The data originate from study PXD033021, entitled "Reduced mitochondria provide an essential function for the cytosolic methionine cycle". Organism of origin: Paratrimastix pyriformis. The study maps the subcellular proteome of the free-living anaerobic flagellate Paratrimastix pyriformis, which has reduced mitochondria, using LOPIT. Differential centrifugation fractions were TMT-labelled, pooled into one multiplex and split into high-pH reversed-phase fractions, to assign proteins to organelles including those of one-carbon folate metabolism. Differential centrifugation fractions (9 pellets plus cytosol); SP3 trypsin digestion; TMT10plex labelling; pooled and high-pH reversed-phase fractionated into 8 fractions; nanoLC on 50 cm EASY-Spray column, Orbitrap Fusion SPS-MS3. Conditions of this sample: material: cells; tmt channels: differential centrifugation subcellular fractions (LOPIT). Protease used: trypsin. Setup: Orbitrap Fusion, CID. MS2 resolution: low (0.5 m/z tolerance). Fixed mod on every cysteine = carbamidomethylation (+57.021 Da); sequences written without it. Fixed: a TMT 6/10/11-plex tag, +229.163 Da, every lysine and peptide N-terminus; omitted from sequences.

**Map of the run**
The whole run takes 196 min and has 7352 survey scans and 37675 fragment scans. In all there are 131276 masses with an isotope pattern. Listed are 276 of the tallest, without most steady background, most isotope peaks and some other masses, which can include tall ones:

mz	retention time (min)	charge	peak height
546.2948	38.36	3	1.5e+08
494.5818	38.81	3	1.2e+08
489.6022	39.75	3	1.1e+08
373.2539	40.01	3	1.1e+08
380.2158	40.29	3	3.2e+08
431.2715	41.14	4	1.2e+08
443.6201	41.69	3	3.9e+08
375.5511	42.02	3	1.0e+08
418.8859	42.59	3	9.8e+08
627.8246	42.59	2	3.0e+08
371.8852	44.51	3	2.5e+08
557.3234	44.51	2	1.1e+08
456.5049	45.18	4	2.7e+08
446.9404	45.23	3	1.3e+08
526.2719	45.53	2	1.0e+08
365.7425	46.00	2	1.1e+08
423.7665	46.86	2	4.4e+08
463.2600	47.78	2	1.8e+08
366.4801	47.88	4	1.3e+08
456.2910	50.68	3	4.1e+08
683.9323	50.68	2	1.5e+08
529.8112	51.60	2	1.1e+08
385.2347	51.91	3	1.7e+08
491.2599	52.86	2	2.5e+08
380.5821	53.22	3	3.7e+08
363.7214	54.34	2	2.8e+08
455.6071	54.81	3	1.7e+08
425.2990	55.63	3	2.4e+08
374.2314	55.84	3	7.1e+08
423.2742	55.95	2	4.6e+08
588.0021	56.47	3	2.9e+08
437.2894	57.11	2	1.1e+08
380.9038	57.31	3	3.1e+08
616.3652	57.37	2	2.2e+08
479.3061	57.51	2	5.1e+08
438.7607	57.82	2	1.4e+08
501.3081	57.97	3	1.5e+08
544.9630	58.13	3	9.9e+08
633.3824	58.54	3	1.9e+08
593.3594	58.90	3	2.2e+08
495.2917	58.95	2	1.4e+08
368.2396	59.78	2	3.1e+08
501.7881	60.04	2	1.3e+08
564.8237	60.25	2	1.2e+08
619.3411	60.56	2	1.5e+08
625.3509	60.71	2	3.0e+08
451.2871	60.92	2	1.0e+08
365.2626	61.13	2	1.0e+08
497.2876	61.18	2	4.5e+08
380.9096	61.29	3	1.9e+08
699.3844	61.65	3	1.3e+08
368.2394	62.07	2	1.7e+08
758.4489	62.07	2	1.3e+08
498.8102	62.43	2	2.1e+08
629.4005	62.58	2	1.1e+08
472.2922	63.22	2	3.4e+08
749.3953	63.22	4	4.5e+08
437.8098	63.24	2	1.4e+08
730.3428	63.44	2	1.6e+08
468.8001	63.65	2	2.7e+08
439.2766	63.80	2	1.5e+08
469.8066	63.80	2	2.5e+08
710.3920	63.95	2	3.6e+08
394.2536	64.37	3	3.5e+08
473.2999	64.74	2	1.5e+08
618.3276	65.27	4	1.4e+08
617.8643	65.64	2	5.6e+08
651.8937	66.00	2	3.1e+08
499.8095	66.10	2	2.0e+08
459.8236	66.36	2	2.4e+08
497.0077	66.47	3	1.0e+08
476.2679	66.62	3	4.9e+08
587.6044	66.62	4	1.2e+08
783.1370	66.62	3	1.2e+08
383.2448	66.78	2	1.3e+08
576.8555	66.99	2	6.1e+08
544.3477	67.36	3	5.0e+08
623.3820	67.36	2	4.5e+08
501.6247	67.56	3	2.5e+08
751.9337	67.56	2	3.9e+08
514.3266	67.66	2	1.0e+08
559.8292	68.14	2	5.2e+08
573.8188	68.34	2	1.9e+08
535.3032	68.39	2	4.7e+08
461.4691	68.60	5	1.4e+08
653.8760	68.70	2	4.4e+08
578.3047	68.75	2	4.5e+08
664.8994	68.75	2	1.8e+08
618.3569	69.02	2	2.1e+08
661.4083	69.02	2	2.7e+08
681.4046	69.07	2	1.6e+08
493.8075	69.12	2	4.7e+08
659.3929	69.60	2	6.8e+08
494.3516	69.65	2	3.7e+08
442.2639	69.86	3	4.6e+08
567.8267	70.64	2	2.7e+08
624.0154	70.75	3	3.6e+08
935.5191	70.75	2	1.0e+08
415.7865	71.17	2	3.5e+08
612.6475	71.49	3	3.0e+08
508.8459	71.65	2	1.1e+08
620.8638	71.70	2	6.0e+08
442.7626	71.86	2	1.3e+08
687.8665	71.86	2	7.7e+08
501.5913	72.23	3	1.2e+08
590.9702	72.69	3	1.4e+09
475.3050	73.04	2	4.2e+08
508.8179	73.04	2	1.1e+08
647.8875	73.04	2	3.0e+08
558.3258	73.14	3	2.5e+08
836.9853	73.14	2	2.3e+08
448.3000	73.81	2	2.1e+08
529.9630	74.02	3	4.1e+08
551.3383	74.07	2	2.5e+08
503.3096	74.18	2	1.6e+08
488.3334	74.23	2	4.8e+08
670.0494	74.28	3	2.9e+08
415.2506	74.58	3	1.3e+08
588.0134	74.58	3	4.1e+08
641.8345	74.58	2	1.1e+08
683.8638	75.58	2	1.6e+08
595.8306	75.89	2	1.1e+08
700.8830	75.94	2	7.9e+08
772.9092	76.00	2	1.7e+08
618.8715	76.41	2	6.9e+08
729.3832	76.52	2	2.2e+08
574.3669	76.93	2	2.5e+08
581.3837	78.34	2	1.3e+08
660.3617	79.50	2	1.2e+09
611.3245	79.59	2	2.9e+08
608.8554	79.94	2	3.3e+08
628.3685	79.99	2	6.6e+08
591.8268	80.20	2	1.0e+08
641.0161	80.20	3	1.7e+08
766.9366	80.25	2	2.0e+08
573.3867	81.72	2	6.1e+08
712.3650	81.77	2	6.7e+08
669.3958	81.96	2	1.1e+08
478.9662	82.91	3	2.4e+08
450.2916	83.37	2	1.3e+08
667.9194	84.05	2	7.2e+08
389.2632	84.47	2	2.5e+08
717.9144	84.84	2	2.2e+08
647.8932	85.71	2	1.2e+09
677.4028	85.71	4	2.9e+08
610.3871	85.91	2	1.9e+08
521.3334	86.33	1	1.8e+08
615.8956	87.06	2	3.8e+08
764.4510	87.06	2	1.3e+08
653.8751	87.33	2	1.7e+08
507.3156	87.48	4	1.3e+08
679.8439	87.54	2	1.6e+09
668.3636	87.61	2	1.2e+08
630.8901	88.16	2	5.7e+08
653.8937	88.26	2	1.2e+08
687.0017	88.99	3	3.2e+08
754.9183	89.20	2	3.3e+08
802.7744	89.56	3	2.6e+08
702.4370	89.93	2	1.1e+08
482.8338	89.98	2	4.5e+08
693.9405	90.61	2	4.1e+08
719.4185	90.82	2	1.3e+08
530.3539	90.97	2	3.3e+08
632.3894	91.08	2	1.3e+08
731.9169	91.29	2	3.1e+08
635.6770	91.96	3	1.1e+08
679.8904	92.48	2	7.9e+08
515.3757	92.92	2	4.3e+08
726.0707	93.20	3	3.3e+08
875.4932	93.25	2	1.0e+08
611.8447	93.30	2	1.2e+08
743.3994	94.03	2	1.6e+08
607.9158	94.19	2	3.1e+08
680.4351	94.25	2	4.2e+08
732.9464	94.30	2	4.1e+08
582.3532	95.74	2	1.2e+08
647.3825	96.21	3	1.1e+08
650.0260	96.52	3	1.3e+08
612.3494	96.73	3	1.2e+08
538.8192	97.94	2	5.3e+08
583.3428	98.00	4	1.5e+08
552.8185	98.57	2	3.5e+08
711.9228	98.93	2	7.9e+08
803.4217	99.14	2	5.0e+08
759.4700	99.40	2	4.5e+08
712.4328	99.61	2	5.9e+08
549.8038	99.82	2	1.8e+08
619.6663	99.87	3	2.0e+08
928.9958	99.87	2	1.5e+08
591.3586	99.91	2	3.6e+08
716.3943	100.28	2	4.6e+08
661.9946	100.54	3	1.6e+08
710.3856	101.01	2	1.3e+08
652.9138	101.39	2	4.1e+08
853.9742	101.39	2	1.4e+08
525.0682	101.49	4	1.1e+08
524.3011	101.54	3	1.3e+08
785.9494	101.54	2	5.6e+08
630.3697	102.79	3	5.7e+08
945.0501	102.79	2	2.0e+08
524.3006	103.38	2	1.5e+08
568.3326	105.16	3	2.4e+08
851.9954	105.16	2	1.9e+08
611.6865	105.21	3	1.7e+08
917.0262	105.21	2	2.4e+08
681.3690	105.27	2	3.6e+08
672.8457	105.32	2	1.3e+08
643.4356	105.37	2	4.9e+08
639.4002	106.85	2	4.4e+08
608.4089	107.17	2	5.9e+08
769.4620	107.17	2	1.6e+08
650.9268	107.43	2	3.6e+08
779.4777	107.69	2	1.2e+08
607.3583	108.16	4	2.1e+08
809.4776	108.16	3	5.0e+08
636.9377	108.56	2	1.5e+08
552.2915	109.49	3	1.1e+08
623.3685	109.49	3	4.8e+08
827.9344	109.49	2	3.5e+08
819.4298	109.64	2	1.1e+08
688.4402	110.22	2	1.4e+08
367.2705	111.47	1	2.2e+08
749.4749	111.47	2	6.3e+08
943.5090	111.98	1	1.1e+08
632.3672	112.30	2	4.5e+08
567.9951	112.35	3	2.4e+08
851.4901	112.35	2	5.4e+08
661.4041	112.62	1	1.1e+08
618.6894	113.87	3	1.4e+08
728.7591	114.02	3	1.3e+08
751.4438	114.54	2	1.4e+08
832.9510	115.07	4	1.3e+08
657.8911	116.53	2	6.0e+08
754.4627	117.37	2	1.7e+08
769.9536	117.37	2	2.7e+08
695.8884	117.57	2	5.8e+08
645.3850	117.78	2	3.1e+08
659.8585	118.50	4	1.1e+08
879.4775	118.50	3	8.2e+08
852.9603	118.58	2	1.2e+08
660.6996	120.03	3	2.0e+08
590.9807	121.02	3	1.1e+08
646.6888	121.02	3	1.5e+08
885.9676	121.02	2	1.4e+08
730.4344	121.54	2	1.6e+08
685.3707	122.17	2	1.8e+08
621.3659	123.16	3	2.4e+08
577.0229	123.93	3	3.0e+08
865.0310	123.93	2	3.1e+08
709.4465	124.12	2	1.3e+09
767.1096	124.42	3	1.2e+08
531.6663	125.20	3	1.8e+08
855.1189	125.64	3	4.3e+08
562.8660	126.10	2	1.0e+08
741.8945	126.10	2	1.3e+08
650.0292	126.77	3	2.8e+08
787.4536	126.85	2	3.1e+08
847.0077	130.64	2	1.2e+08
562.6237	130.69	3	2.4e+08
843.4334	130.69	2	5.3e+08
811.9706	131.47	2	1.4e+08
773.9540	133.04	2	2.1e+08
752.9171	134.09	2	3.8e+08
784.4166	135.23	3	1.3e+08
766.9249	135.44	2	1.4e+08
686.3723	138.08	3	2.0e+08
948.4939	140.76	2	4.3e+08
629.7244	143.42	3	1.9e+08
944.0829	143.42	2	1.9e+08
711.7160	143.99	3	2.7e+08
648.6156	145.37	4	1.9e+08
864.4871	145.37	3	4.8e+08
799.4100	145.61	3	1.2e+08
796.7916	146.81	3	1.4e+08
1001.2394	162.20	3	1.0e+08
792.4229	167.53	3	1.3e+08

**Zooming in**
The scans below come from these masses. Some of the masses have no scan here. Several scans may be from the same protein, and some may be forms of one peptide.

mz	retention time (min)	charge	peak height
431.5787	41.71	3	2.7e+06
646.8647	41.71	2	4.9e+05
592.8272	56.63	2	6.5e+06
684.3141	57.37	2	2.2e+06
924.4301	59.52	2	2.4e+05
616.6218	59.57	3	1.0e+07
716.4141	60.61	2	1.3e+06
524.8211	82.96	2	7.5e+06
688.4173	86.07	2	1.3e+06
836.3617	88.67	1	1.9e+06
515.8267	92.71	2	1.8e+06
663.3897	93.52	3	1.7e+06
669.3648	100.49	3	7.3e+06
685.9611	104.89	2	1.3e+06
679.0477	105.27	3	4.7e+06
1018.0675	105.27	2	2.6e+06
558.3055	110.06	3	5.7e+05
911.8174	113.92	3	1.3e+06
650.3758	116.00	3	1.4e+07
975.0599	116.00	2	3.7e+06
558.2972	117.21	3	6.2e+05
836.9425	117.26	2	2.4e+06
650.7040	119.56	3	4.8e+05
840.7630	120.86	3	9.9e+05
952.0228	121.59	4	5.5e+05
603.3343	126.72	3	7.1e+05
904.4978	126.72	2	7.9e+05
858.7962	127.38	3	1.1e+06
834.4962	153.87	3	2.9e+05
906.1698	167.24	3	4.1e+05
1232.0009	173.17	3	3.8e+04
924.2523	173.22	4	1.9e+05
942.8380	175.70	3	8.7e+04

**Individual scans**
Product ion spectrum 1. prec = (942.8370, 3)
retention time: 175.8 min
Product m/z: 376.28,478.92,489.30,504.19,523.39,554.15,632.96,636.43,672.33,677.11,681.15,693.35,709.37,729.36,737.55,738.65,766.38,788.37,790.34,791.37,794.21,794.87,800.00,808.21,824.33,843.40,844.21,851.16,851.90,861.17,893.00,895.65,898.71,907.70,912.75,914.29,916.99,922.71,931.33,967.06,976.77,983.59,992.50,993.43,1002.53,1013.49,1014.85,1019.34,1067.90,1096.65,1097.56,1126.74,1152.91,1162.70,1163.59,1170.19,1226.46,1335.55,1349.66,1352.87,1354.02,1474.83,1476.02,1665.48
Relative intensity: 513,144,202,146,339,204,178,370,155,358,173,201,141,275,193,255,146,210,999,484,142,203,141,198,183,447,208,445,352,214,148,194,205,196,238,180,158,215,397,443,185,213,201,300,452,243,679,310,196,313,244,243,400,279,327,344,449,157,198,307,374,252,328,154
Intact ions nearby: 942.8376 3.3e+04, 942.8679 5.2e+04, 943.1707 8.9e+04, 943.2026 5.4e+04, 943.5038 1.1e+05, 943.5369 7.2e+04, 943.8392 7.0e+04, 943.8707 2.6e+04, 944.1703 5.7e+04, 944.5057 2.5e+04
Candidates, best first: {"FVEGQWWPVDGGIIGLPLQCAVR": "probable, 90%"}
Source protein: Uncharacterized protein (PAPYR_8446, A0ABQ8UG08)
Ions assigned: 843.40 y7, 478.92 y8++, 1013.49 y9, 1126.74 y10, 1354.02 y13, 677.11 y13++, 1019.34 y18++, 790.34 b5, 976.77 b6, 1162.70 b7, 737.55 b10++, 794.87 b12++, 851.16 b13++, 907.70 b14++, 992.50 b16++, 729.36 y6-NH3, 916.99 y17-H2O++, 898.71 b14-H2O++, 983.59 b16-H2O++, 1152.91 b19-H2O++, 791.37 b5 isotope, 844.21 y7 isotope

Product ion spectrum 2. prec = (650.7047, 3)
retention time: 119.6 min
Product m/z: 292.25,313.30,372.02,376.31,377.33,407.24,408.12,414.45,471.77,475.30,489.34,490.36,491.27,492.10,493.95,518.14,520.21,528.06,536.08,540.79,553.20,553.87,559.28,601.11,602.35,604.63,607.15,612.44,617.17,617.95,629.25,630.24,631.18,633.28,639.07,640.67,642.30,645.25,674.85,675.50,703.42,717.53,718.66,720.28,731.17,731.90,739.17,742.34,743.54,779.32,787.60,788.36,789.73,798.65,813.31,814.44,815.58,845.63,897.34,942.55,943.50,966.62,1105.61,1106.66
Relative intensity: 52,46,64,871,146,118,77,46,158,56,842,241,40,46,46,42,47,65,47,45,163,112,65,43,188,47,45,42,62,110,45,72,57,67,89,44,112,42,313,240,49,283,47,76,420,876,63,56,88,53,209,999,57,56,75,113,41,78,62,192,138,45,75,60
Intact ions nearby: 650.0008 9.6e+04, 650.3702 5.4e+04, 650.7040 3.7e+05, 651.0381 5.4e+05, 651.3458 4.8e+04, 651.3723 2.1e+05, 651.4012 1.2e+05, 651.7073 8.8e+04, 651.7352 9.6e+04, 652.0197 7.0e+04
Candidates, best first: {"EAQ(deam)ALAQYQDILK": "favoured, 75%", "EAQALAQ(deam)YQDILK": "outside chance, 20%"}
The doubt is over which residue is modified.
Source protein: protein-synthesizing GTPase (PAPYR_2584, A0ABQ8UPN2)
Ions assigned (best match): 376.31 y1, 489.34 y2, 602.35 y3, 717.53 y4, 845.63 y5, 604.63 y8++, 559.28 b3, 630.24 b4, 743.54 b5, 814.44 b6, 942.55 b7, 471.77 b7++, 1105.61 b8, 553.20 b8++, 674.85 b10++, 731.17 b11++, 788.36 b12++, 612.44 b4-H2O, 377.33 y1 isotope, 490.36 y2 isotope, 718.66 y4 isotope, 815.58 b6 isotope, 943.50 b7 isotope, 1106.66 b8 isotope

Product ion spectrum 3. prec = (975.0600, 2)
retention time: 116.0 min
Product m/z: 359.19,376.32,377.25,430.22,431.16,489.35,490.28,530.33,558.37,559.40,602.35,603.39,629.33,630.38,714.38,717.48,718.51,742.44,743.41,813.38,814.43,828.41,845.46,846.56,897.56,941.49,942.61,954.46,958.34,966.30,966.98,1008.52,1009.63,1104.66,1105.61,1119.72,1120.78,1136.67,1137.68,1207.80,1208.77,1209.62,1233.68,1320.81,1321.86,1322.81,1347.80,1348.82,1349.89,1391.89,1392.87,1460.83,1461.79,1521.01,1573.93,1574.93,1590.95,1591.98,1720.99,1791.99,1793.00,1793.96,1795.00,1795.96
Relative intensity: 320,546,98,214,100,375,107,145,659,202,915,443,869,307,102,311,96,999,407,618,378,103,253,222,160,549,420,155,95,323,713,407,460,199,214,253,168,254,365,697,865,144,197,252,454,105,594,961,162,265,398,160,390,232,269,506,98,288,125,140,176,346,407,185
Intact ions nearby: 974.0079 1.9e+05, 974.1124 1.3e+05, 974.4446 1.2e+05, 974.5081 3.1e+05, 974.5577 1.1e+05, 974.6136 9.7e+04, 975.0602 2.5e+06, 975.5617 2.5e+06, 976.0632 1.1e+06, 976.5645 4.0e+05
Candidates, best first: {"EAQALAQYQDILK": "secure, 99%"}
Source protein: protein-synthesizing GTPase (PAPYR_2584, A0ABQ8UPN2)
Ions assigned: 376.32 y1, 489.35 y2, 602.35 y3, 717.48 y4, 845.46 y5, 1008.52 y6, 1136.67 y7, 1207.80 y8, 1320.81 y9, 1391.89 y10, 1590.95 y12, 359.19 b1, 430.22 b2, 558.37 b3, 629.33 b4, 742.44 b5, 813.38 b6, 941.49 b7, 1104.66 b8, 1347.80 b10, 1460.83 b11, 1573.93 b12, 828.41 y5-NH3, 1119.72 y7-NH3, 530.33 a3, 714.38 a5, 966.30 prec-H2O++, 377.25 y1 isotope, 490.28 y2 isotope, 559.40 b3 isotope, 603.39 y3 isotope, 630.38 b4 isotope, 718.51 y4 isotope, 743.41 b5 isotope, 814.43 b6 isotope, 942.61 b7 isotope, 1120.78 y7-NH3 isotope

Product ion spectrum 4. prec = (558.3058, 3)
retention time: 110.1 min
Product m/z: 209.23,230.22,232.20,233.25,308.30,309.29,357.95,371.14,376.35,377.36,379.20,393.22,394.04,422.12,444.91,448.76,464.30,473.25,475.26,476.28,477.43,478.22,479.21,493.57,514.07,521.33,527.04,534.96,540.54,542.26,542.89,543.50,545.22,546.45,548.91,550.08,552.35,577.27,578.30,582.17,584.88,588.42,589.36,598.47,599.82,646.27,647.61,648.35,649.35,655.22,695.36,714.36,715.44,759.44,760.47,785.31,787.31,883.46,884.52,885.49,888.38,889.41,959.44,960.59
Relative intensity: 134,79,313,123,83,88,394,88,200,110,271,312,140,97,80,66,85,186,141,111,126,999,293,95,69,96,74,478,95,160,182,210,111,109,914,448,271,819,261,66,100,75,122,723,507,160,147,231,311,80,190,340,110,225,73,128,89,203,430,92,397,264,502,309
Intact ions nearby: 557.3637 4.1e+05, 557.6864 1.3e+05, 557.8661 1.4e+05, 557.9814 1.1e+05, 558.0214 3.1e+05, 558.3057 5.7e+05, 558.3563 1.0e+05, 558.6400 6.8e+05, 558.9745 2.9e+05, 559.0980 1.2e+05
Candidates, best first: {"WETLEAHVVGFR": "secure, 99%"}
Source protein: Antibiotic biosynthesis monooxygenase (PAPYR_4720, A0ABQ8UKS2)
Ions assigned: 379.20 y3, 478.22 y4, 577.27 y5, 714.36 y6, 357.95 y6++, 785.31 y7, 393.22 y7++, 514.07 y9++, 545.22 b2, 646.27 b3, 759.44 b4, 888.38 b5, 444.91 b5++, 959.44 b6, 548.91 b7++, 598.47 b8++, 648.35 b9++, 448.76 y8-H2O++, 589.36 b8-H2O++, 552.35 prec-H2O+++, 479.21 y4 isotope, 578.30 y5 isotope, 715.44 y6 isotope, 760.47 b4 isotope, 889.41 b5 isotope, 960.59 b6 isotope

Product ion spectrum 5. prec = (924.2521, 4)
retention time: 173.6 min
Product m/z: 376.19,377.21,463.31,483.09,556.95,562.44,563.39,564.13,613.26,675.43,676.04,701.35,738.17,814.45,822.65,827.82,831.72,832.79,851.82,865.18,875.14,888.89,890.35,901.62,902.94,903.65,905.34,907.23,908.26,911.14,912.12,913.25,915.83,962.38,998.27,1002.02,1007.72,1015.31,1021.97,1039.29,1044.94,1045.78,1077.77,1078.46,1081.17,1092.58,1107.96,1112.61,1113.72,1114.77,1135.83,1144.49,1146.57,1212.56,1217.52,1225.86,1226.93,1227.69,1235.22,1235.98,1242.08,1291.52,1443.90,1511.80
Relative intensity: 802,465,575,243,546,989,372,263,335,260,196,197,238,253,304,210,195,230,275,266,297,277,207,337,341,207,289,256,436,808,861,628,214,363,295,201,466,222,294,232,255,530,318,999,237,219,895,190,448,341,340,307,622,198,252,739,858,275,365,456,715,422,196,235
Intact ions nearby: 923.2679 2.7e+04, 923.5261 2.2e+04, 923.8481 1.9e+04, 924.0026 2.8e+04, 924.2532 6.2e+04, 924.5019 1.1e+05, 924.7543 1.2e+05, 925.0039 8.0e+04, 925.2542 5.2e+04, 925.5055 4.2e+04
Candidates, best first: {"GTIAENSPIIPVSAQLGYNIDVVCDYIVSK": "probable, 90%"}
Source protein: protein-synthesizing GTPase (PAPYR_2584, A0ABQ8UPN2)
Ions assigned: 376.19 y1, 463.31 y2, 562.44 y3, 675.43 y4, 1113.72 y7, 1212.56 y8, 827.82 y12++, 1235.22 y20++, 701.35 b5, 1112.61 b9, 1225.86 b10, 911.14 b16++, 1078.46 b19++, 1242.08 b22++, 1291.52 b23++, 563.39 y3 isotope, 1114.77 y7 isotope

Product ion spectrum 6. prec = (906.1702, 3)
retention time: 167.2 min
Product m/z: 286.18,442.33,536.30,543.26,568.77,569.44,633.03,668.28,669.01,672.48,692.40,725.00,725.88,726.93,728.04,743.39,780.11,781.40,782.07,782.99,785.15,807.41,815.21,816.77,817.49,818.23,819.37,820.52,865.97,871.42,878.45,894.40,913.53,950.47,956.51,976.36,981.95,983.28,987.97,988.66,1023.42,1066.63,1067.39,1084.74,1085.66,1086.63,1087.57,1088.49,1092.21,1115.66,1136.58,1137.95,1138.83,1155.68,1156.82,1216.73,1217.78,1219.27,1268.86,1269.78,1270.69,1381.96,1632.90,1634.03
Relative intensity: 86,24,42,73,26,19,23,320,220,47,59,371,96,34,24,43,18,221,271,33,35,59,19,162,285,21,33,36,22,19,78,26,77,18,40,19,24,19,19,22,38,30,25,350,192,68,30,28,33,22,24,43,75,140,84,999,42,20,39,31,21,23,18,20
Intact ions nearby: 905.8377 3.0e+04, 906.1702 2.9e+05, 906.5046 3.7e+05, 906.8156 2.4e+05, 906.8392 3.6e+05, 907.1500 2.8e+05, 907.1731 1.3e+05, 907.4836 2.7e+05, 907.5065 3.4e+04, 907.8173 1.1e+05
Candidates, best first: {"PAPVDEAQVQALLAPMLAETRPVA": "secure, 99%"}
Source protein: DUF4380 domain-containing protein (PAPYR_3142, A0ABQ8UMW6)
Ions assigned: 286.18 y3, 442.33 y4, 543.26 y5, 672.48 y6, 743.39 y7, 1084.74 y10, 1155.68 y11, 1268.86 y12, 1381.96 y13, 1136.58 b9, 668.28 b11++, 725.00 b12++, 781.40 b13++, 1632.90 b14, 816.77 b14++, 1066.63 y10-H2O, 820.52 b6-H2O, 1085.66 y10 isotope, 1156.82 y11 isotope, 1269.78 y12 isotope, 1634.03 b14 isotope

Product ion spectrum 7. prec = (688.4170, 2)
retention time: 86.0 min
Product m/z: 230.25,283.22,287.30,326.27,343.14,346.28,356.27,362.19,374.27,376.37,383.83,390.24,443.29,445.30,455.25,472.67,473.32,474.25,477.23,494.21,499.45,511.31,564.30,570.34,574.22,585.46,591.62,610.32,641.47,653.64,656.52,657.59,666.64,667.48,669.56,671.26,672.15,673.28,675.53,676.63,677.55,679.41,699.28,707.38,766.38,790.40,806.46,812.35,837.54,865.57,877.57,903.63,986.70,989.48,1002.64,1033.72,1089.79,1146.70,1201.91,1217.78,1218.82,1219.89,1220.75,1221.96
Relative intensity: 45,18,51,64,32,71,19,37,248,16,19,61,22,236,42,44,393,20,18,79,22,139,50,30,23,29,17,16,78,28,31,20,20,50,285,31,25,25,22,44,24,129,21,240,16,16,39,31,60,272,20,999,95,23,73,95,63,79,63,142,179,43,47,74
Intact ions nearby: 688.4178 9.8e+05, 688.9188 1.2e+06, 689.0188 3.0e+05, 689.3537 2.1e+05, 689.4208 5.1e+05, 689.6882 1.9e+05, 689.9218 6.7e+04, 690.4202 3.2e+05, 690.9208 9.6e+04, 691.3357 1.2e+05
Candidates, best first: {"GSVPVPVPAPAR": "secure, 99%"}
Source protein: Uncharacterized protein (PAPYR_7833, A0ABQ8UBZ2)
Ions assigned: 343.14 y3, 511.31 y5, 707.38 y7, 806.46 y8, 903.63 y9, 1002.64 y10, 1089.79 y11, 287.30 b1, 374.27 b2, 473.32 b3, 570.34 b4, 669.56 b5, 865.57 b7, 1033.72 b9, 1201.91 b11, 326.27 y3-NH3, 356.27 b2-H2O, 455.25 b3-H2O, 346.28 a2, 445.30 a3, 641.47 a5, 679.41 prec-H2O++, 474.25 b3 isotope

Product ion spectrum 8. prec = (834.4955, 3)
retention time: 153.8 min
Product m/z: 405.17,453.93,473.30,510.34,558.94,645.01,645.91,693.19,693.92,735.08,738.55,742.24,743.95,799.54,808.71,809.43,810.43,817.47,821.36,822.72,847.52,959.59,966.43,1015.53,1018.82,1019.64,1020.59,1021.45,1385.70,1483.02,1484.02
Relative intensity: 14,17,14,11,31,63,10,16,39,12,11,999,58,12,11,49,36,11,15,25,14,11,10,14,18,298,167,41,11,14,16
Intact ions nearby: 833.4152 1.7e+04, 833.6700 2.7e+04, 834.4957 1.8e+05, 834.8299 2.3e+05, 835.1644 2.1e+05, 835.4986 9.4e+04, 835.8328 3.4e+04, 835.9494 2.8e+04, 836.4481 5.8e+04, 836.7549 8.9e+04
Candidates, best first: {"SQPPVAPLPPPPPLLPLGDTLR": "uncertain, 60%"}
Source protein: Chromatin-remodeling complex ATPase chain isw-1 (PAPYR_1889, A0ABQ8UTA1), if the peptide is right
Ions assigned: 645.01 y12++, 742.24 y14++, 1019.64 b8, 558.94 b9++, 743.95 b13-H2O++, 1020.59 b8 isotope

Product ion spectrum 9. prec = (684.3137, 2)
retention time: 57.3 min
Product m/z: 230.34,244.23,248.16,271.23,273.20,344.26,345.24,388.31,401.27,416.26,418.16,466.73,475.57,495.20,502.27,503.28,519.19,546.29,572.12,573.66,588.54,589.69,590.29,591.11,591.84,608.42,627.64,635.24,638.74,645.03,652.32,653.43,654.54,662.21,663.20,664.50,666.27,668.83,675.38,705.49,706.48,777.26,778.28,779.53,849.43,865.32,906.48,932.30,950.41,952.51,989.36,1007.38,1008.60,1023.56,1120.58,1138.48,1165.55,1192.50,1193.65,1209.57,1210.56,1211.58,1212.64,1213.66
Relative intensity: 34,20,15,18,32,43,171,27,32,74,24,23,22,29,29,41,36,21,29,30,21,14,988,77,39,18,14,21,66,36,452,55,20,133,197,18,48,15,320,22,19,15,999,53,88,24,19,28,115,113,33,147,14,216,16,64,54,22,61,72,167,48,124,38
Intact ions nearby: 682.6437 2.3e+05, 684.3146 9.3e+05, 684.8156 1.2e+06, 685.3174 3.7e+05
Candidates, best first: {"DASCDATGWR": "secure, 99%"}
Source protein: Intraflagellar transport protein 57 (PAPYR_6447, A0ABQ8UKD1)
Ions assigned: 418.16 y3, 519.19 y4, 590.29 y5, 705.49 y6, 865.32 y7, 952.51 y8, 1023.56 y9, 345.24 b1, 416.26 b2, 503.28 b3, 663.20 b4, 778.28 b5, 849.43 b6, 950.41 b7, 1007.38 b8, 1193.65 b9, 401.27 y3-NH3, 502.27 y4-NH3, 932.30 b7-H2O, 989.36 b8-H2O, 388.31 a2, 635.24 a4, 1165.55 a9, 675.38 prec-H2O++, 591.11 y5 isotope

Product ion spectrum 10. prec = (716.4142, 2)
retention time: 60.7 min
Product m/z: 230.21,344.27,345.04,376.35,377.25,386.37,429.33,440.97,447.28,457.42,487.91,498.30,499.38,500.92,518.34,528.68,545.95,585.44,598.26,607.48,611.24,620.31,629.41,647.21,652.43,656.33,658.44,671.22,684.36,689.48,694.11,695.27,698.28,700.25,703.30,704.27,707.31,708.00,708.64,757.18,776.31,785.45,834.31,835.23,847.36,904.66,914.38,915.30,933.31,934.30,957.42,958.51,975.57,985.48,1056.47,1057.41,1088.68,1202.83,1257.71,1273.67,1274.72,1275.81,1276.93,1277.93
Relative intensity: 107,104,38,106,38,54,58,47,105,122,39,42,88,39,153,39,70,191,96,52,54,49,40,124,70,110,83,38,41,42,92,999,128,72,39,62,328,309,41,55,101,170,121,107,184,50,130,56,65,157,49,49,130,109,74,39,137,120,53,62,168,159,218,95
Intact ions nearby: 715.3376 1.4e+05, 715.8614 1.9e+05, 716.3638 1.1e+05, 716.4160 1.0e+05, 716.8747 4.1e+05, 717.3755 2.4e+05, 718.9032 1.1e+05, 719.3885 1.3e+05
Candidates, best first: {"NLQAEEAAK": "secure, 99%"}
Source protein: VPS37 C-terminal domain-containing protein (PAPYR_3796, A0ABQ8ULK5)
Ions assigned: 376.35 y1, 447.28 y2, 518.34 y3, 647.21 y4, 776.31 y5, 847.36 y6, 975.57 y7, 1088.68 y8, 344.27 b1, 457.42 b2, 585.44 b3, 656.33 b4, 785.45 b5, 914.38 b6, 985.48 b7, 1056.47 b8, 629.41 y4-H2O, 707.31 prec-H2O++, 377.25 y1 isotope, 915.30 b6 isotope, 1057.41 b8 isotope

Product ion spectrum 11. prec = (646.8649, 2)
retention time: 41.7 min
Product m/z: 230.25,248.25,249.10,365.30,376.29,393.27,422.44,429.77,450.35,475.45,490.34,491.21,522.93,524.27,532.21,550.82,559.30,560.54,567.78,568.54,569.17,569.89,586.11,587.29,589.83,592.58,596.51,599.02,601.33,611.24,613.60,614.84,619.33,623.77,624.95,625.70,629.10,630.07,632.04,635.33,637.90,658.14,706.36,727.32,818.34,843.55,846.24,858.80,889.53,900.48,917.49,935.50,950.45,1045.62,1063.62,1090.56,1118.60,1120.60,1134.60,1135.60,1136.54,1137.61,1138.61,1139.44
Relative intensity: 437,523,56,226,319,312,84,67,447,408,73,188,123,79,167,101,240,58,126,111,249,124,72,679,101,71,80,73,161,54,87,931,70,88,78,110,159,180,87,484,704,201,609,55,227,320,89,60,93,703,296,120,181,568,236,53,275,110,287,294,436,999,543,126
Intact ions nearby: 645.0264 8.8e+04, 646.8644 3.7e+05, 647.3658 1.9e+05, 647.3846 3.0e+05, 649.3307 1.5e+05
Candidates, best first: {"YGHACVK": "probable, 90%"}
Source protein: Kelch repeat protein (PAPYR_9686, A0ABQ8U7T7)
Ions assigned: 376.29 y1, 475.45 y2, 635.33 y3, 706.36 y4, 843.55 y5, 900.48 y6, 393.27 b1, 450.35 b2, 587.29 b3, 818.34 b5, 917.49 b6, 569.17 b3-H2O, 365.30 a1, 559.30 a3, 422.44 y5++ or a2, 637.90 prec-H2O++

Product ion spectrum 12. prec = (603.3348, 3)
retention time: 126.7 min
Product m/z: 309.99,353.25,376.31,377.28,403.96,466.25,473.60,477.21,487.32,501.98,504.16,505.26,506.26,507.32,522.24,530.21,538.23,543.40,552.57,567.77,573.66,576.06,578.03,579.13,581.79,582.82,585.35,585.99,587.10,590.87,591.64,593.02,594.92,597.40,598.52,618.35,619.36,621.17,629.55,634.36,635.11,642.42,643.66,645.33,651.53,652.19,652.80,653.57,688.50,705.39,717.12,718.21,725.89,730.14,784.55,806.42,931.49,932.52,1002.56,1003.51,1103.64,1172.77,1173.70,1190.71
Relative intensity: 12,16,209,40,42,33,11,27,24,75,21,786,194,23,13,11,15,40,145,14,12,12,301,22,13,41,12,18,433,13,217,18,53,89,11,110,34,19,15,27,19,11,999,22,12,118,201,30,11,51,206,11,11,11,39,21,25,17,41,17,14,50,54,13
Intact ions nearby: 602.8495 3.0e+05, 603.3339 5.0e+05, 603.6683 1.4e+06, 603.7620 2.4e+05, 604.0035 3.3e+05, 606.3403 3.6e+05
Candidates, best first: {"YIDYFATSIEK": "secure, 99%"}
Source protein: RNA polymerase II-associated factor 1 (PAPYR_7468, A0ABQ8UD46)
Ions assigned: 376.31 y1, 505.26 y2, 618.35 y3, 705.39 y4, 806.42 y5, 403.96 y5++, 931.49 b5, 466.25 b5++, 1002.56 b6, 552.57 b7++, 652.80 b9++, 717.12 b10++, 487.32 y2-H2O, 543.40 b7-H2O++, 587.10 b8-H2O++, 597.40 prec-H2O+++, 377.28 y1 isotope, 619.36 y3 isotope, 932.52 b5 isotope, 1003.51 b6 isotope

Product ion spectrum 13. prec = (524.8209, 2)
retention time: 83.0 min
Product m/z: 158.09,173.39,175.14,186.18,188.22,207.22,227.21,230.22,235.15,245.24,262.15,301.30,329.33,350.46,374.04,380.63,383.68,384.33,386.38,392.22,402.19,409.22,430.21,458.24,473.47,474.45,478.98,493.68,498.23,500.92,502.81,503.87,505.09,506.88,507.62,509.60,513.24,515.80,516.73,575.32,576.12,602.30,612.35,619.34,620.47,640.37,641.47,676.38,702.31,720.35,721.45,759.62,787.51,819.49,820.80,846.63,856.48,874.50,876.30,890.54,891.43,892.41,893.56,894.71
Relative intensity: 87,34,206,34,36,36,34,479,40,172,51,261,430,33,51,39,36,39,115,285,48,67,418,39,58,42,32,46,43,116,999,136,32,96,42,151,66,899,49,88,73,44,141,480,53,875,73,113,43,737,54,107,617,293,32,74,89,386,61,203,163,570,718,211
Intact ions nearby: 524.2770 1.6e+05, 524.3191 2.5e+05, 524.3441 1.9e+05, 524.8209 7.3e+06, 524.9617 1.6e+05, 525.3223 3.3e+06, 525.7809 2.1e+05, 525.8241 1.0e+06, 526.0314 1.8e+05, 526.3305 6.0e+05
Candidates, best first: {"VTPIFSR": "favoured, 80%"}
Source protein: protein-synthesizing GTPase (PAPYR_2584, A0ABQ8UPN2), if the peptide is right
Ions assigned: 175.14 y1, 262.15 y2, 409.22 y3, 619.34 y5, 720.35 y6, 329.33 b1, 430.21 b2, 640.37 b4, 787.51 b5, 874.50 b6, 158.09 y1-NH3, 392.22 y3-NH3, 602.30 y5-NH3, 702.31 y6-H2O, 856.48 b6-H2O, 402.19 a2, 301.30 a1 or y5-H2O++, 515.80 prec-H2O++, 620.47 y5 isotope, 641.47 b4 isotope, 721.45 y6 isotope

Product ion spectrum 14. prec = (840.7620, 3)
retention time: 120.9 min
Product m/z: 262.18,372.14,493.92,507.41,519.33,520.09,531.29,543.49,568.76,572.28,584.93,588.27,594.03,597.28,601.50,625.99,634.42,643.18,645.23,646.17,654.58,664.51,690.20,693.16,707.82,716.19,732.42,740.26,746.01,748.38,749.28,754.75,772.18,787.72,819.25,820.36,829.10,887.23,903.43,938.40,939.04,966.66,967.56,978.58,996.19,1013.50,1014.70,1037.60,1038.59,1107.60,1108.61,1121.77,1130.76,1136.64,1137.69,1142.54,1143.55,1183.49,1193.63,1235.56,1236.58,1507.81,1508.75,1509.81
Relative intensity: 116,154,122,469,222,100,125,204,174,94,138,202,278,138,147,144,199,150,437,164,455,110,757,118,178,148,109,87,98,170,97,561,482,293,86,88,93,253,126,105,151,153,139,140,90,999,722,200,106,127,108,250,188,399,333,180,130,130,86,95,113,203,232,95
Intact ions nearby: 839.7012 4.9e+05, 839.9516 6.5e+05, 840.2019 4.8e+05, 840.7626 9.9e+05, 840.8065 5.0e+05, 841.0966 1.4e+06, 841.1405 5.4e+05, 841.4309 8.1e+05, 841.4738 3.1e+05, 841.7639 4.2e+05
Candidates, best first: {"FNLQSFAVGGGAEPEAAGGPTASR": "secure, 99%"}
Source protein: THUMP domain-containing protein (PAPYR_1522, A0ABQ8URU2)
Ions assigned: 262.18 y2, 531.29 y5, 588.27 y6, 645.23 y7, 1013.50 y11, 507.41 y11++, 1142.54 y12, 572.28 y12++, 664.51 y15++, 693.16 y16++, 732.42 b4, 1037.60 b7, 1136.64 b8, 1193.63 b9, 654.58 b11++, 690.20 b12++, 1507.81 b13, 754.75 b13++, 903.43 b16++, 938.40 b17++, 646.17 y7 isotope, 1038.59 b7 isotope, 1137.69 b8 isotope, 1143.55 y12 isotope, 1508.75 b13 isotope

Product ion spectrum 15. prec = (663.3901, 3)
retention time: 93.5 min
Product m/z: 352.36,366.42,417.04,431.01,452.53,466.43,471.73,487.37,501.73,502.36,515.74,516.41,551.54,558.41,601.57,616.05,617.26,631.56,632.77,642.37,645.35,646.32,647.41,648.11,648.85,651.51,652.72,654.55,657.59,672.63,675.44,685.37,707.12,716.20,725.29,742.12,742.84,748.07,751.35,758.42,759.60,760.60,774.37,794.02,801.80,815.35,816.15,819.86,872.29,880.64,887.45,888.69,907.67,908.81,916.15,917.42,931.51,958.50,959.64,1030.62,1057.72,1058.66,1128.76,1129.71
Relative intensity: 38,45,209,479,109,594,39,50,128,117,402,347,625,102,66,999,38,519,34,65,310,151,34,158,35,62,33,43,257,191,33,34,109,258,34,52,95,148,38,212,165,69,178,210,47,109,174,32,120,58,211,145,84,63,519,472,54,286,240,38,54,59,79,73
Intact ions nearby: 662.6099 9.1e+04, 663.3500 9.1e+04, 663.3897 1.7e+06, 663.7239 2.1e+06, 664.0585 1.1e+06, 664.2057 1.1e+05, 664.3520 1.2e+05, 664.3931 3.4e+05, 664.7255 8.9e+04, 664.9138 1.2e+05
Candidates, best first: {"KGSEAVAELSAQLAR": "secure, 99%"}
Source protein: Intraflagellar transport protein 57 (PAPYR_6447, A0ABQ8UKD1)
Ions assigned: 487.37 y4, 558.41 y5, 645.35 y6, 758.42 y7, 887.45 y8, 958.50 y9, 1057.72 y10, 1128.76 y11, 366.42 b3++, 431.01 b4++, 931.51 b5, 466.43 b5++, 1030.62 b6, 515.74 b6++, 551.54 b7++, 616.05 b8++, 672.63 b9++, 716.20 b10++, 751.35 b11++, 815.35 b12++, 872.29 b13++, 907.67 b14++, 707.12 b10-H2O++, 657.59 prec-H2O+++, 646.32 y6 isotope

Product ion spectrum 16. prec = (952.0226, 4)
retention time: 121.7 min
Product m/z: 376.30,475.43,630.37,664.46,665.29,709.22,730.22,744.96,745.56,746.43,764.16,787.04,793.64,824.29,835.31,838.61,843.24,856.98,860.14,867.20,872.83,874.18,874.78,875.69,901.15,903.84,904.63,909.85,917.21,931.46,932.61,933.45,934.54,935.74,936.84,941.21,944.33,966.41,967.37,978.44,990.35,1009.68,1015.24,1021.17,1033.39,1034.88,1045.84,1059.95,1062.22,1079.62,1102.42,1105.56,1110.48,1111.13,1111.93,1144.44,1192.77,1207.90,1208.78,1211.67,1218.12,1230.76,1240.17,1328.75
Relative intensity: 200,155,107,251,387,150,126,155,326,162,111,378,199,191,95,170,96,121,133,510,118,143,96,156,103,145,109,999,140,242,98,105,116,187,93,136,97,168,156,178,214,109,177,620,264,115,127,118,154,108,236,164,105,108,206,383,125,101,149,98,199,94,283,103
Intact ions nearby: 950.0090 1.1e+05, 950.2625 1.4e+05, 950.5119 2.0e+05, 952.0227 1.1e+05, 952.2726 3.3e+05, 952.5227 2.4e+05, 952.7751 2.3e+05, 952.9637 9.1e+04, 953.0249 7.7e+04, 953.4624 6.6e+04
Candidates, best first: {"GDLDDEPKPPPVLTGTEHLQQIQESFVK": "secure, 99%"}
Source protein: RNA polymerase II-associated factor 1 (PAPYR_7468, A0ABQ8UD46)
Ions assigned: 376.30 y1, 475.43 y2, 838.61 y5, 966.41 y6, 1079.62 y7, 1207.90 y8, 793.64 y11++, 1021.17 y23+++, 630.37 b4, 745.56 b5, 1328.75 b8, 665.29 b8++, 860.14 b12++, 867.20 b20+++, 909.85 b21+++, 746.43 b5 isotope

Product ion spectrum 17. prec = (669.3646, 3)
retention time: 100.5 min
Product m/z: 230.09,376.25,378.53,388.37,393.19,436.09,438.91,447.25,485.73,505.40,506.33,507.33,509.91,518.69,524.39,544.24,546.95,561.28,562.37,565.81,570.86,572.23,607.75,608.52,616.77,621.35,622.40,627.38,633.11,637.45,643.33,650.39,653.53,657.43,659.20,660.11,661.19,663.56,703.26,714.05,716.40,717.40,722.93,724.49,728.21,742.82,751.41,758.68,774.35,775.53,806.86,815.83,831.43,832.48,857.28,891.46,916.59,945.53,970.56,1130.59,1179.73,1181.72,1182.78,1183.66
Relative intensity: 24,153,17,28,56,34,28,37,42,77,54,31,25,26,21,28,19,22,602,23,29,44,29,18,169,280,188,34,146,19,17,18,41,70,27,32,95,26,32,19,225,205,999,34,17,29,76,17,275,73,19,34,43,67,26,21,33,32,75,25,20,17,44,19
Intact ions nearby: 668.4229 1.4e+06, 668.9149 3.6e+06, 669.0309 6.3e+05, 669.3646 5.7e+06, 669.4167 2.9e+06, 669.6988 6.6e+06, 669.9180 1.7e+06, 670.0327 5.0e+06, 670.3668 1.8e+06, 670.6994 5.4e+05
Candidates, best first: {"MQLTAPVCTNVGEK": "secure, 99%"}
Source protein: protein-synthesizing GTPase (PAPYR_2584, A0ABQ8UPN2)
Ions assigned: 376.25 y1, 505.40 y2, 562.37 y3, 661.19 y4, 438.91 y6++, 518.69 y7++, 774.35 b5, 970.56 b7, 485.73 b7++, 1130.59 b8, 565.81 b8++, 722.93 b11++, 544.24 y3-H2O, 616.77 y9++ or b9++

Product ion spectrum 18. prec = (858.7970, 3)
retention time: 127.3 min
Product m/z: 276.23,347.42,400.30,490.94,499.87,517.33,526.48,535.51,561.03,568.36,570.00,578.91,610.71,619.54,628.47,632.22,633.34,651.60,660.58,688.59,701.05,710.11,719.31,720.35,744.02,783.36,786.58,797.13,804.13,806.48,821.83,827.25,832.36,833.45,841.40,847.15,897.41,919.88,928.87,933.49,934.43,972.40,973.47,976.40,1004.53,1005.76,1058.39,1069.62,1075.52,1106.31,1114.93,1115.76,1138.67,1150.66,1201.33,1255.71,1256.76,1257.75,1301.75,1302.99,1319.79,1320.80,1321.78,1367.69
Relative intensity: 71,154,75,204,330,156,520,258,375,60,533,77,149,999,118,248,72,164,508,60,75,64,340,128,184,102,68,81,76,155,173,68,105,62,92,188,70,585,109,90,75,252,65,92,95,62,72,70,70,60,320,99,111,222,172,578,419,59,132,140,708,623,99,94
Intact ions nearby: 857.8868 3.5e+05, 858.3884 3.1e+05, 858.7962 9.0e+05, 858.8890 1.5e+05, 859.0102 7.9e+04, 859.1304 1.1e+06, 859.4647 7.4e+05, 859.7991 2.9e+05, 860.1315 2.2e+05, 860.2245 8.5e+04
Candidates, best first: {"VAPASGANTASVPFAATLSDGLATR": "secure, 99%"}
Source protein: Uncharacterized protein (PAPYR_7833, A0ABQ8UBZ2)
Ions assigned: 276.23 y2, 347.42 y3, 517.33 y5, 632.22 y6, 719.31 y7, 832.36 y8, 933.49 y9, 1004.53 y10, 1075.52 y11, 1319.79 y13, 660.58 y13++, 710.11 y14++, 400.30 b2, 568.36 b4, 783.36 b7, 897.41 b8, 499.87 b9++, 1069.62 b10, 535.51 b10++, 1255.71 b12, 628.47 b12++, 821.83 b16++, 928.87 b18++, 972.40 b19++, 1114.93 b22++, 651.60 y13-H2O++, 701.05 y14-H2O++, 1138.67 b11-H2O, 619.54 b12-H2O++, 919.88 b18-H2O++, 633.34 y6 isotope, 720.35 y7 isotope, 833.45 y8 isotope, 1256.76 b12 isotope, 1320.80 y13 isotope

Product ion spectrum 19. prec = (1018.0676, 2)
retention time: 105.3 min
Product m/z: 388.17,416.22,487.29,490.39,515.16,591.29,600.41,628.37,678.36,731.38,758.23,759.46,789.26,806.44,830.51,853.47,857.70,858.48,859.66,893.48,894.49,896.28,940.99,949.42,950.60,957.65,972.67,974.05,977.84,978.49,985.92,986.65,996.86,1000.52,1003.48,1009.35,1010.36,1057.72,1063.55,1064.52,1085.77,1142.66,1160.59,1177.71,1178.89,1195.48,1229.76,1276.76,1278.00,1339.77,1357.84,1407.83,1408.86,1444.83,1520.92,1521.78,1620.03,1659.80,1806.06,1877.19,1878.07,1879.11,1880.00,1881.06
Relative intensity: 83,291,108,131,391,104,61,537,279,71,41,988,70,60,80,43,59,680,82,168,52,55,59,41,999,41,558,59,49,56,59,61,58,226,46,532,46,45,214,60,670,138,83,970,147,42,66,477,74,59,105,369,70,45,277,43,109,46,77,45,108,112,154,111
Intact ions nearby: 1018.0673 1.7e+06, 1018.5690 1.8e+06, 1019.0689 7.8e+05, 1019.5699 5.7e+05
Candidates, best first: {"GEVLMVNIGSQSTGGK": "secure, 99%"}
Source protein: protein-synthesizing GTPase (PAPYR_2584, A0ABQ8UPN2)
Ions assigned: 490.39 y3, 591.29 y4, 678.36 y5, 806.44 y6, 893.48 y7, 950.60 y8, 1063.55 y9, 1177.71 y10, 1276.76 y11, 1407.83 y12, 1520.92 y13, 1620.03 y14, 416.22 b2, 515.16 b3, 628.37 b4, 759.46 b5, 858.48 b6, 972.67 b7, 1085.77 b8, 1142.66 b9, 1229.76 b10, 1357.84 b11, 1444.83 b12, 1659.80 b15, 1160.59 y10-NH3, 1339.77 b11-H2O, 388.17 a2, 487.29 a3, 600.41 a4, 731.38 a5, 830.51 a6, 1057.72 a8, 1009.35 prec-H2O++, 859.66 b6 isotope, 894.49 y7 isotope, 1064.52 y9 isotope, 1178.89 y10 isotope, 1408.86 y12 isotope, 1521.78 y13 isotope

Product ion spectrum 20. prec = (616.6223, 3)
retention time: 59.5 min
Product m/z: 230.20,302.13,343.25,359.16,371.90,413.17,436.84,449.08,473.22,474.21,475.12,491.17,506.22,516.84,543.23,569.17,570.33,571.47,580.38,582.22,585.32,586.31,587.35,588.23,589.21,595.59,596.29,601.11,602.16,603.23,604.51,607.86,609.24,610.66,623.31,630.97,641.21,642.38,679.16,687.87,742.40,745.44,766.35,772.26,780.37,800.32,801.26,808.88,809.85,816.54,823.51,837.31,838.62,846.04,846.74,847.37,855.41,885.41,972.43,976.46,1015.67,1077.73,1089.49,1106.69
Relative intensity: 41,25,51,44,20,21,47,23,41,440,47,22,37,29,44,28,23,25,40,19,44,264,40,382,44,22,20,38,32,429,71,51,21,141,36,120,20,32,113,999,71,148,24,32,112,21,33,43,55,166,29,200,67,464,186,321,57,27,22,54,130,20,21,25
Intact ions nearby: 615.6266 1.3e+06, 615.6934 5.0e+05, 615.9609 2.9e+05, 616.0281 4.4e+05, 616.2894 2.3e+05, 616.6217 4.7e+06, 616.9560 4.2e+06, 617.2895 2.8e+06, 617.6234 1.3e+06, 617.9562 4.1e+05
Candidates, best first: {"EDNPMCLRPGCGGR": "secure, 99%"}
Source protein: protein-synthesizing GTPase (PAPYR_2584, A0ABQ8UPN2)
Ions assigned: 449.08 y4, 506.22 y5, 603.23 y6, 302.13 y6++, 436.84 y8++, 516.84 y9++, 630.97 y11++, 687.87 y12++, 745.44 y13++, 359.16 b1, 474.21 b2, 588.23 b3, 816.54 b5, 976.46 b6, 1089.49 b7, 623.31 b8++, 780.37 b11++, 808.88 b12++, 837.31 b13++, 586.31 y6-NH3, 855.41 y8-NH3, 610.66 prec-H2O+++, 475.12 b2 isotope, 587.35 y6-NH3 isotope, 589.21 b3 isotope

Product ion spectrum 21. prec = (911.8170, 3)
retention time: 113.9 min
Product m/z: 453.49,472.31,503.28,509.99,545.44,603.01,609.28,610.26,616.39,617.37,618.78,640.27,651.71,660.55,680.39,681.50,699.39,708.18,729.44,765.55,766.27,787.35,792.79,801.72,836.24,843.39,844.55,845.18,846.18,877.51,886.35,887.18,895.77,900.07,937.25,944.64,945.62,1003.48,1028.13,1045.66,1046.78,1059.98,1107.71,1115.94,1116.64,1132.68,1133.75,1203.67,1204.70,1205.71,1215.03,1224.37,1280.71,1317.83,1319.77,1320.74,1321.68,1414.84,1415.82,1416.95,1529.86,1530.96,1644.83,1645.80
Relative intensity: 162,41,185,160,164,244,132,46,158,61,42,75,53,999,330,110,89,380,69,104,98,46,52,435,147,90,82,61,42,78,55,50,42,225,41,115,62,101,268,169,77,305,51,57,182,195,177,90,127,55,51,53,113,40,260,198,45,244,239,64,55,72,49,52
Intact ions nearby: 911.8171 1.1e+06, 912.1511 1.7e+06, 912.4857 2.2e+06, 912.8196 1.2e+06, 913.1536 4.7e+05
Candidates, best first: {"LEHAPQLADDPNASTTNILSQLR": "secure, 99%"}
Source protein: Intraflagellar transport protein 57 (PAPYR_6447, A0ABQ8UKD1)
Ions assigned: 503.28 y4, 616.39 y5, 729.44 y6, 944.64 y8, 1045.66 y9, 1132.68 y10, 1203.67 y11, 1317.83 y12, 1414.84 y13, 708.18 y13++, 1529.86 y14, 765.55 y14++, 1644.83 y15, 472.31 b2, 609.28 b3, 680.39 b4, 453.49 b6++, 509.99 b7++, 545.44 b8++, 1204.70 b9, 1319.77 b10, 660.55 b10++, 1530.96 b12, 766.27 b12++, 801.72 b13++, 845.18 b14++, 895.77 b15++, 1003.48 b17++, 1059.98 b18++, 836.24 b14-H2O++, 877.51 a6, 610.26 b3 isotope, 617.37 y5 isotope, 681.50 b4 isotope, 945.62 y8 isotope, 1046.78 y9 isotope, 1133.75 y10 isotope, 1205.71 b9 isotope, 1320.74 b10 isotope, 1415.82 y13 isotope, 1645.80 y15 isotope

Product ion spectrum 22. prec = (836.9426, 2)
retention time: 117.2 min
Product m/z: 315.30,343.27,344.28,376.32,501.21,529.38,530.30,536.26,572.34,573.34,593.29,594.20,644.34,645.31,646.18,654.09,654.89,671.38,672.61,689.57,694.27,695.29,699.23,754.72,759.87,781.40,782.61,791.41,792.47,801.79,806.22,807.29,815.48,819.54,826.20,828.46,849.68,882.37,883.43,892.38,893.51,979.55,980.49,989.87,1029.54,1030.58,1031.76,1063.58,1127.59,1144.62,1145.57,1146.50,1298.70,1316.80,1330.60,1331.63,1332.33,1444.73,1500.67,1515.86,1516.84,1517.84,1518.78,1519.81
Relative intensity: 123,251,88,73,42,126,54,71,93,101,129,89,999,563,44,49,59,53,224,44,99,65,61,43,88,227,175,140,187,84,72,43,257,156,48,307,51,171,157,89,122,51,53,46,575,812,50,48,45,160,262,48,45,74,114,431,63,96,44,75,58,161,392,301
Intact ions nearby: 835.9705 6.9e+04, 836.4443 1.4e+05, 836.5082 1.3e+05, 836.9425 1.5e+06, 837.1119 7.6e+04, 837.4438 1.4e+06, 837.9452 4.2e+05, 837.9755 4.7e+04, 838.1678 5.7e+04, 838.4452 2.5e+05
Candidates, best first: {"LWDFTSTGCK": "secure, 99%"}
Source protein: THUMP domain-containing protein (PAPYR_1522, A0ABQ8URU2)
Ions assigned: 376.32 y1, 536.26 y2, 593.29 y3, 694.27 y4, 781.40 y5, 882.37 y6, 1029.54 y7, 1144.62 y8, 1330.60 y9, 343.27 b1, 529.38 b2, 644.34 b3, 791.41 b4, 892.38 b5, 979.55 b6, 1127.59 y8-NH3, 315.30 a1, 501.21 a2, 530.30 b2 isotope

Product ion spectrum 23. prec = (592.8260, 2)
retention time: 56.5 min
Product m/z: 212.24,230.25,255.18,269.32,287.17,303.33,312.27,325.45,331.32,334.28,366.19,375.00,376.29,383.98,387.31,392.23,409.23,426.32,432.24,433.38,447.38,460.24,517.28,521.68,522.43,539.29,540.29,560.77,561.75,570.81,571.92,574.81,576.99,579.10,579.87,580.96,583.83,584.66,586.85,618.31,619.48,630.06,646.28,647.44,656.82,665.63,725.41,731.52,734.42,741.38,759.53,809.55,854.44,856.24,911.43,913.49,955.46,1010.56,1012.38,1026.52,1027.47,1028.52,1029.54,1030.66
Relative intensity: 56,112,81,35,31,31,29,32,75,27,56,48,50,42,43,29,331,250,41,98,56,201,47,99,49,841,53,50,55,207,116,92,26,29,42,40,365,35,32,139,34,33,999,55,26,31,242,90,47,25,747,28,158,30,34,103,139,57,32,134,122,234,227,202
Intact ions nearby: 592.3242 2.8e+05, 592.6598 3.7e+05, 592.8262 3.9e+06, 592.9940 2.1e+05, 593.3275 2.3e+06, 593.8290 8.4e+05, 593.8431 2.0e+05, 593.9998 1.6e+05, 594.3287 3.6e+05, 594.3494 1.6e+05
Candidates, best first: {"TEGEIPGPR": "secure, 99%"}
Source protein: Kelch repeat protein (PAPYR_9686, A0ABQ8U7T7)
Ions assigned: 426.32 y4, 539.29 y5, 725.41 y7, 854.44 y8, 331.32 b1, 460.24 b2, 517.28 b3, 646.28 b4, 759.53 b5, 913.49 b7, 1010.56 b8, 255.18 y2-NH3, 409.23 y4-NH3, 741.38 b5-H2O, 303.33 a1, 432.24 a2, 618.31 a4, 583.83 prec-H2O++, 540.29 y5 isotope, 647.44 b4 isotope

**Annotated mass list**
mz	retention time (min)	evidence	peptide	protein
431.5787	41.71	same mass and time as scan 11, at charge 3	YGHACVK	Kelch repeat protein (A0ABQ8U7T7)
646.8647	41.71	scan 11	YGHACVK	Kelch repeat protein (A0ABQ8U7T7)
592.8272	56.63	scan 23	TEGEIPGPR	Kelch repeat protein (A0ABQ8U7T7)
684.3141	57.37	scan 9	DASCDATGWR	Intraflagellar transport protein 57 (A0ABQ8UKD1)
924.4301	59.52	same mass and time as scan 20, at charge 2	EDNPMCLRPGCGGR	protein-synthesizing GTPase (A0ABQ8UPN2)
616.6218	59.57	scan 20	EDNPMCLRPGCGGR	protein-synthesizing GTPase (A0ABQ8UPN2)
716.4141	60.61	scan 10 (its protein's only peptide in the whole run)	NLQAEEAAK	VPS37 C-terminal domain-containing protein (A0ABQ8ULK5) (rests on one peptide)
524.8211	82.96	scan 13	VTPIFSR (uncertain)	protein-synthesizing GTPase (A0ABQ8UPN2), if the peptide is right
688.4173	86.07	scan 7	GSVPVPVPAPAR	Uncharacterized protein (A0ABQ8UBZ2)
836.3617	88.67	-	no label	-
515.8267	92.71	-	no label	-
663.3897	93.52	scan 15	KGSEAVAELSAQLAR	Intraflagellar transport protein 57 (A0ABQ8UKD1)
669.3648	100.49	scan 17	MQLTAPVCTNVGEK	protein-synthesizing GTPase (A0ABQ8UPN2)
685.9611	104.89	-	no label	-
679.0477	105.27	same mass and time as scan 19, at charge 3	GEVLMVNIGSQSTGGK	protein-synthesizing GTPase (A0ABQ8UPN2)
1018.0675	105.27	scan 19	GEVLMVNIGSQSTGGK	protein-synthesizing GTPase (A0ABQ8UPN2)
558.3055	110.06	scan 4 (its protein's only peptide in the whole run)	WETLEAHVVGFR	Antibiotic biosynthesis monooxygenase (A0ABQ8UKS2) (rests on one peptide)
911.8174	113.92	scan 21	LEHAPQLADDPNASTTNILSQLR	Intraflagellar transport protein 57 (A0ABQ8UKD1)
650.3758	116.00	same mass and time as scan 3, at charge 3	EAQALAQYQDILK	protein-synthesizing GTPase (A0ABQ8UPN2)
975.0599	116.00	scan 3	EAQALAQYQDILK	protein-synthesizing GTPase (A0ABQ8UPN2)
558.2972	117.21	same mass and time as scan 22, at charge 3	LWDFTSTGCK	THUMP domain-containing protein (A0ABQ8URU2)
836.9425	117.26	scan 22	LWDFTSTGCK	THUMP domain-containing protein (A0ABQ8URU2)
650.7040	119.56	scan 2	EAQ(deam)ALAQYQDILK (site uncertain)	protein-synthesizing GTPase (A0ABQ8UPN2)
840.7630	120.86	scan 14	FNLQSFAVGGGAEPEAAGGPTASR	THUMP domain-containing protein (A0ABQ8URU2)
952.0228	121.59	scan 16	GDLDDEPKPPPVLTGTEHLQQIQESFVK	RNA polymerase II-associated factor 1 (A0ABQ8UD46)
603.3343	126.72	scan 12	YIDYFATSIEK	RNA polymerase II-associated factor 1 (A0ABQ8UD46)
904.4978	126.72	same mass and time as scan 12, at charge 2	YIDYFATSIEK	RNA polymerase II-associated factor 1 (A0ABQ8UD46)
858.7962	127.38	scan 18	VAPASGANTASVPFAATLSDGLATR	Uncharacterized protein (A0ABQ8UBZ2)
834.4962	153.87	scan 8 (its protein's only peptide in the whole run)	SQPPVAPLPPPPPLLPLGDTLR (uncertain)	Chromatin-remodeling complex ATPase chain isw-1 (A0ABQ8UTA1), if the peptide is right (rests on one peptide)
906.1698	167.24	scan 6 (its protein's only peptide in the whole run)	PAPVDEAQVQALLAPMLAETRPVA	DUF4380 domain-containing protein (A0ABQ8UMW6) (rests on one peptide)
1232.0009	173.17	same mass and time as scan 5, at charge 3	GTIAENSPIIPVSAQLGYNIDVVCDYIVSK	protein-synthesizing GTPase (A0ABQ8UPN2)
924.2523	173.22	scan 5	GTIAENSPIIPVSAQLGYNIDVVCDYIVSK	protein-synthesizing GTPase (A0ABQ8UPN2)
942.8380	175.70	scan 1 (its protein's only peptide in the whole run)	FVEGQWWPVDGGIIGLPLQCAVR	Uncharacterized protein (A0ABQ8UG08) (rests on one peptide)

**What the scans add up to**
- Scans 2, 3, 5, 17, 19 and 20: 5 peptides of protein-synthesizing GTPase (PAPYR_2584, A0ABQ8UPN2). These scans cover residues 140-153, 227-239, 243-272, 431-446 and 457-470 of its 483 residues. Scan 13 may belong here too.
- Scans 7 and 18: 2 peptides of Uncharacterized protein (PAPYR_7833, A0ABQ8UBZ2). These scans cover residues 955-979 and 1542-1553 of its 1561 residues.
- Scans 9, 15 and 21: 3 peptides of Intraflagellar transport protein 57 (PAPYR_6447, A0ABQ8UKD1). These scans cover residues 135-157, 285-294 and 392-406 of its 569 residues.
- Scans 11 and 23: 2 peptides of Kelch repeat protein (PAPYR_9686, A0ABQ8U7T7). These scans cover residues 141-156 of its 311 residues.
- Scans 12 and 16: 2 peptides of RNA polymerase II-associated factor 1 (PAPYR_7468, A0ABQ8UD46). These scans cover residues 26-36 and 133-160 of its 430 residues.
- Scans 14 and 22: 2 peptides of THUMP domain-containing protein (PAPYR_1522, A0ABQ8URU2). These scans cover residues 62-71 and 301-324 of its 410 residues.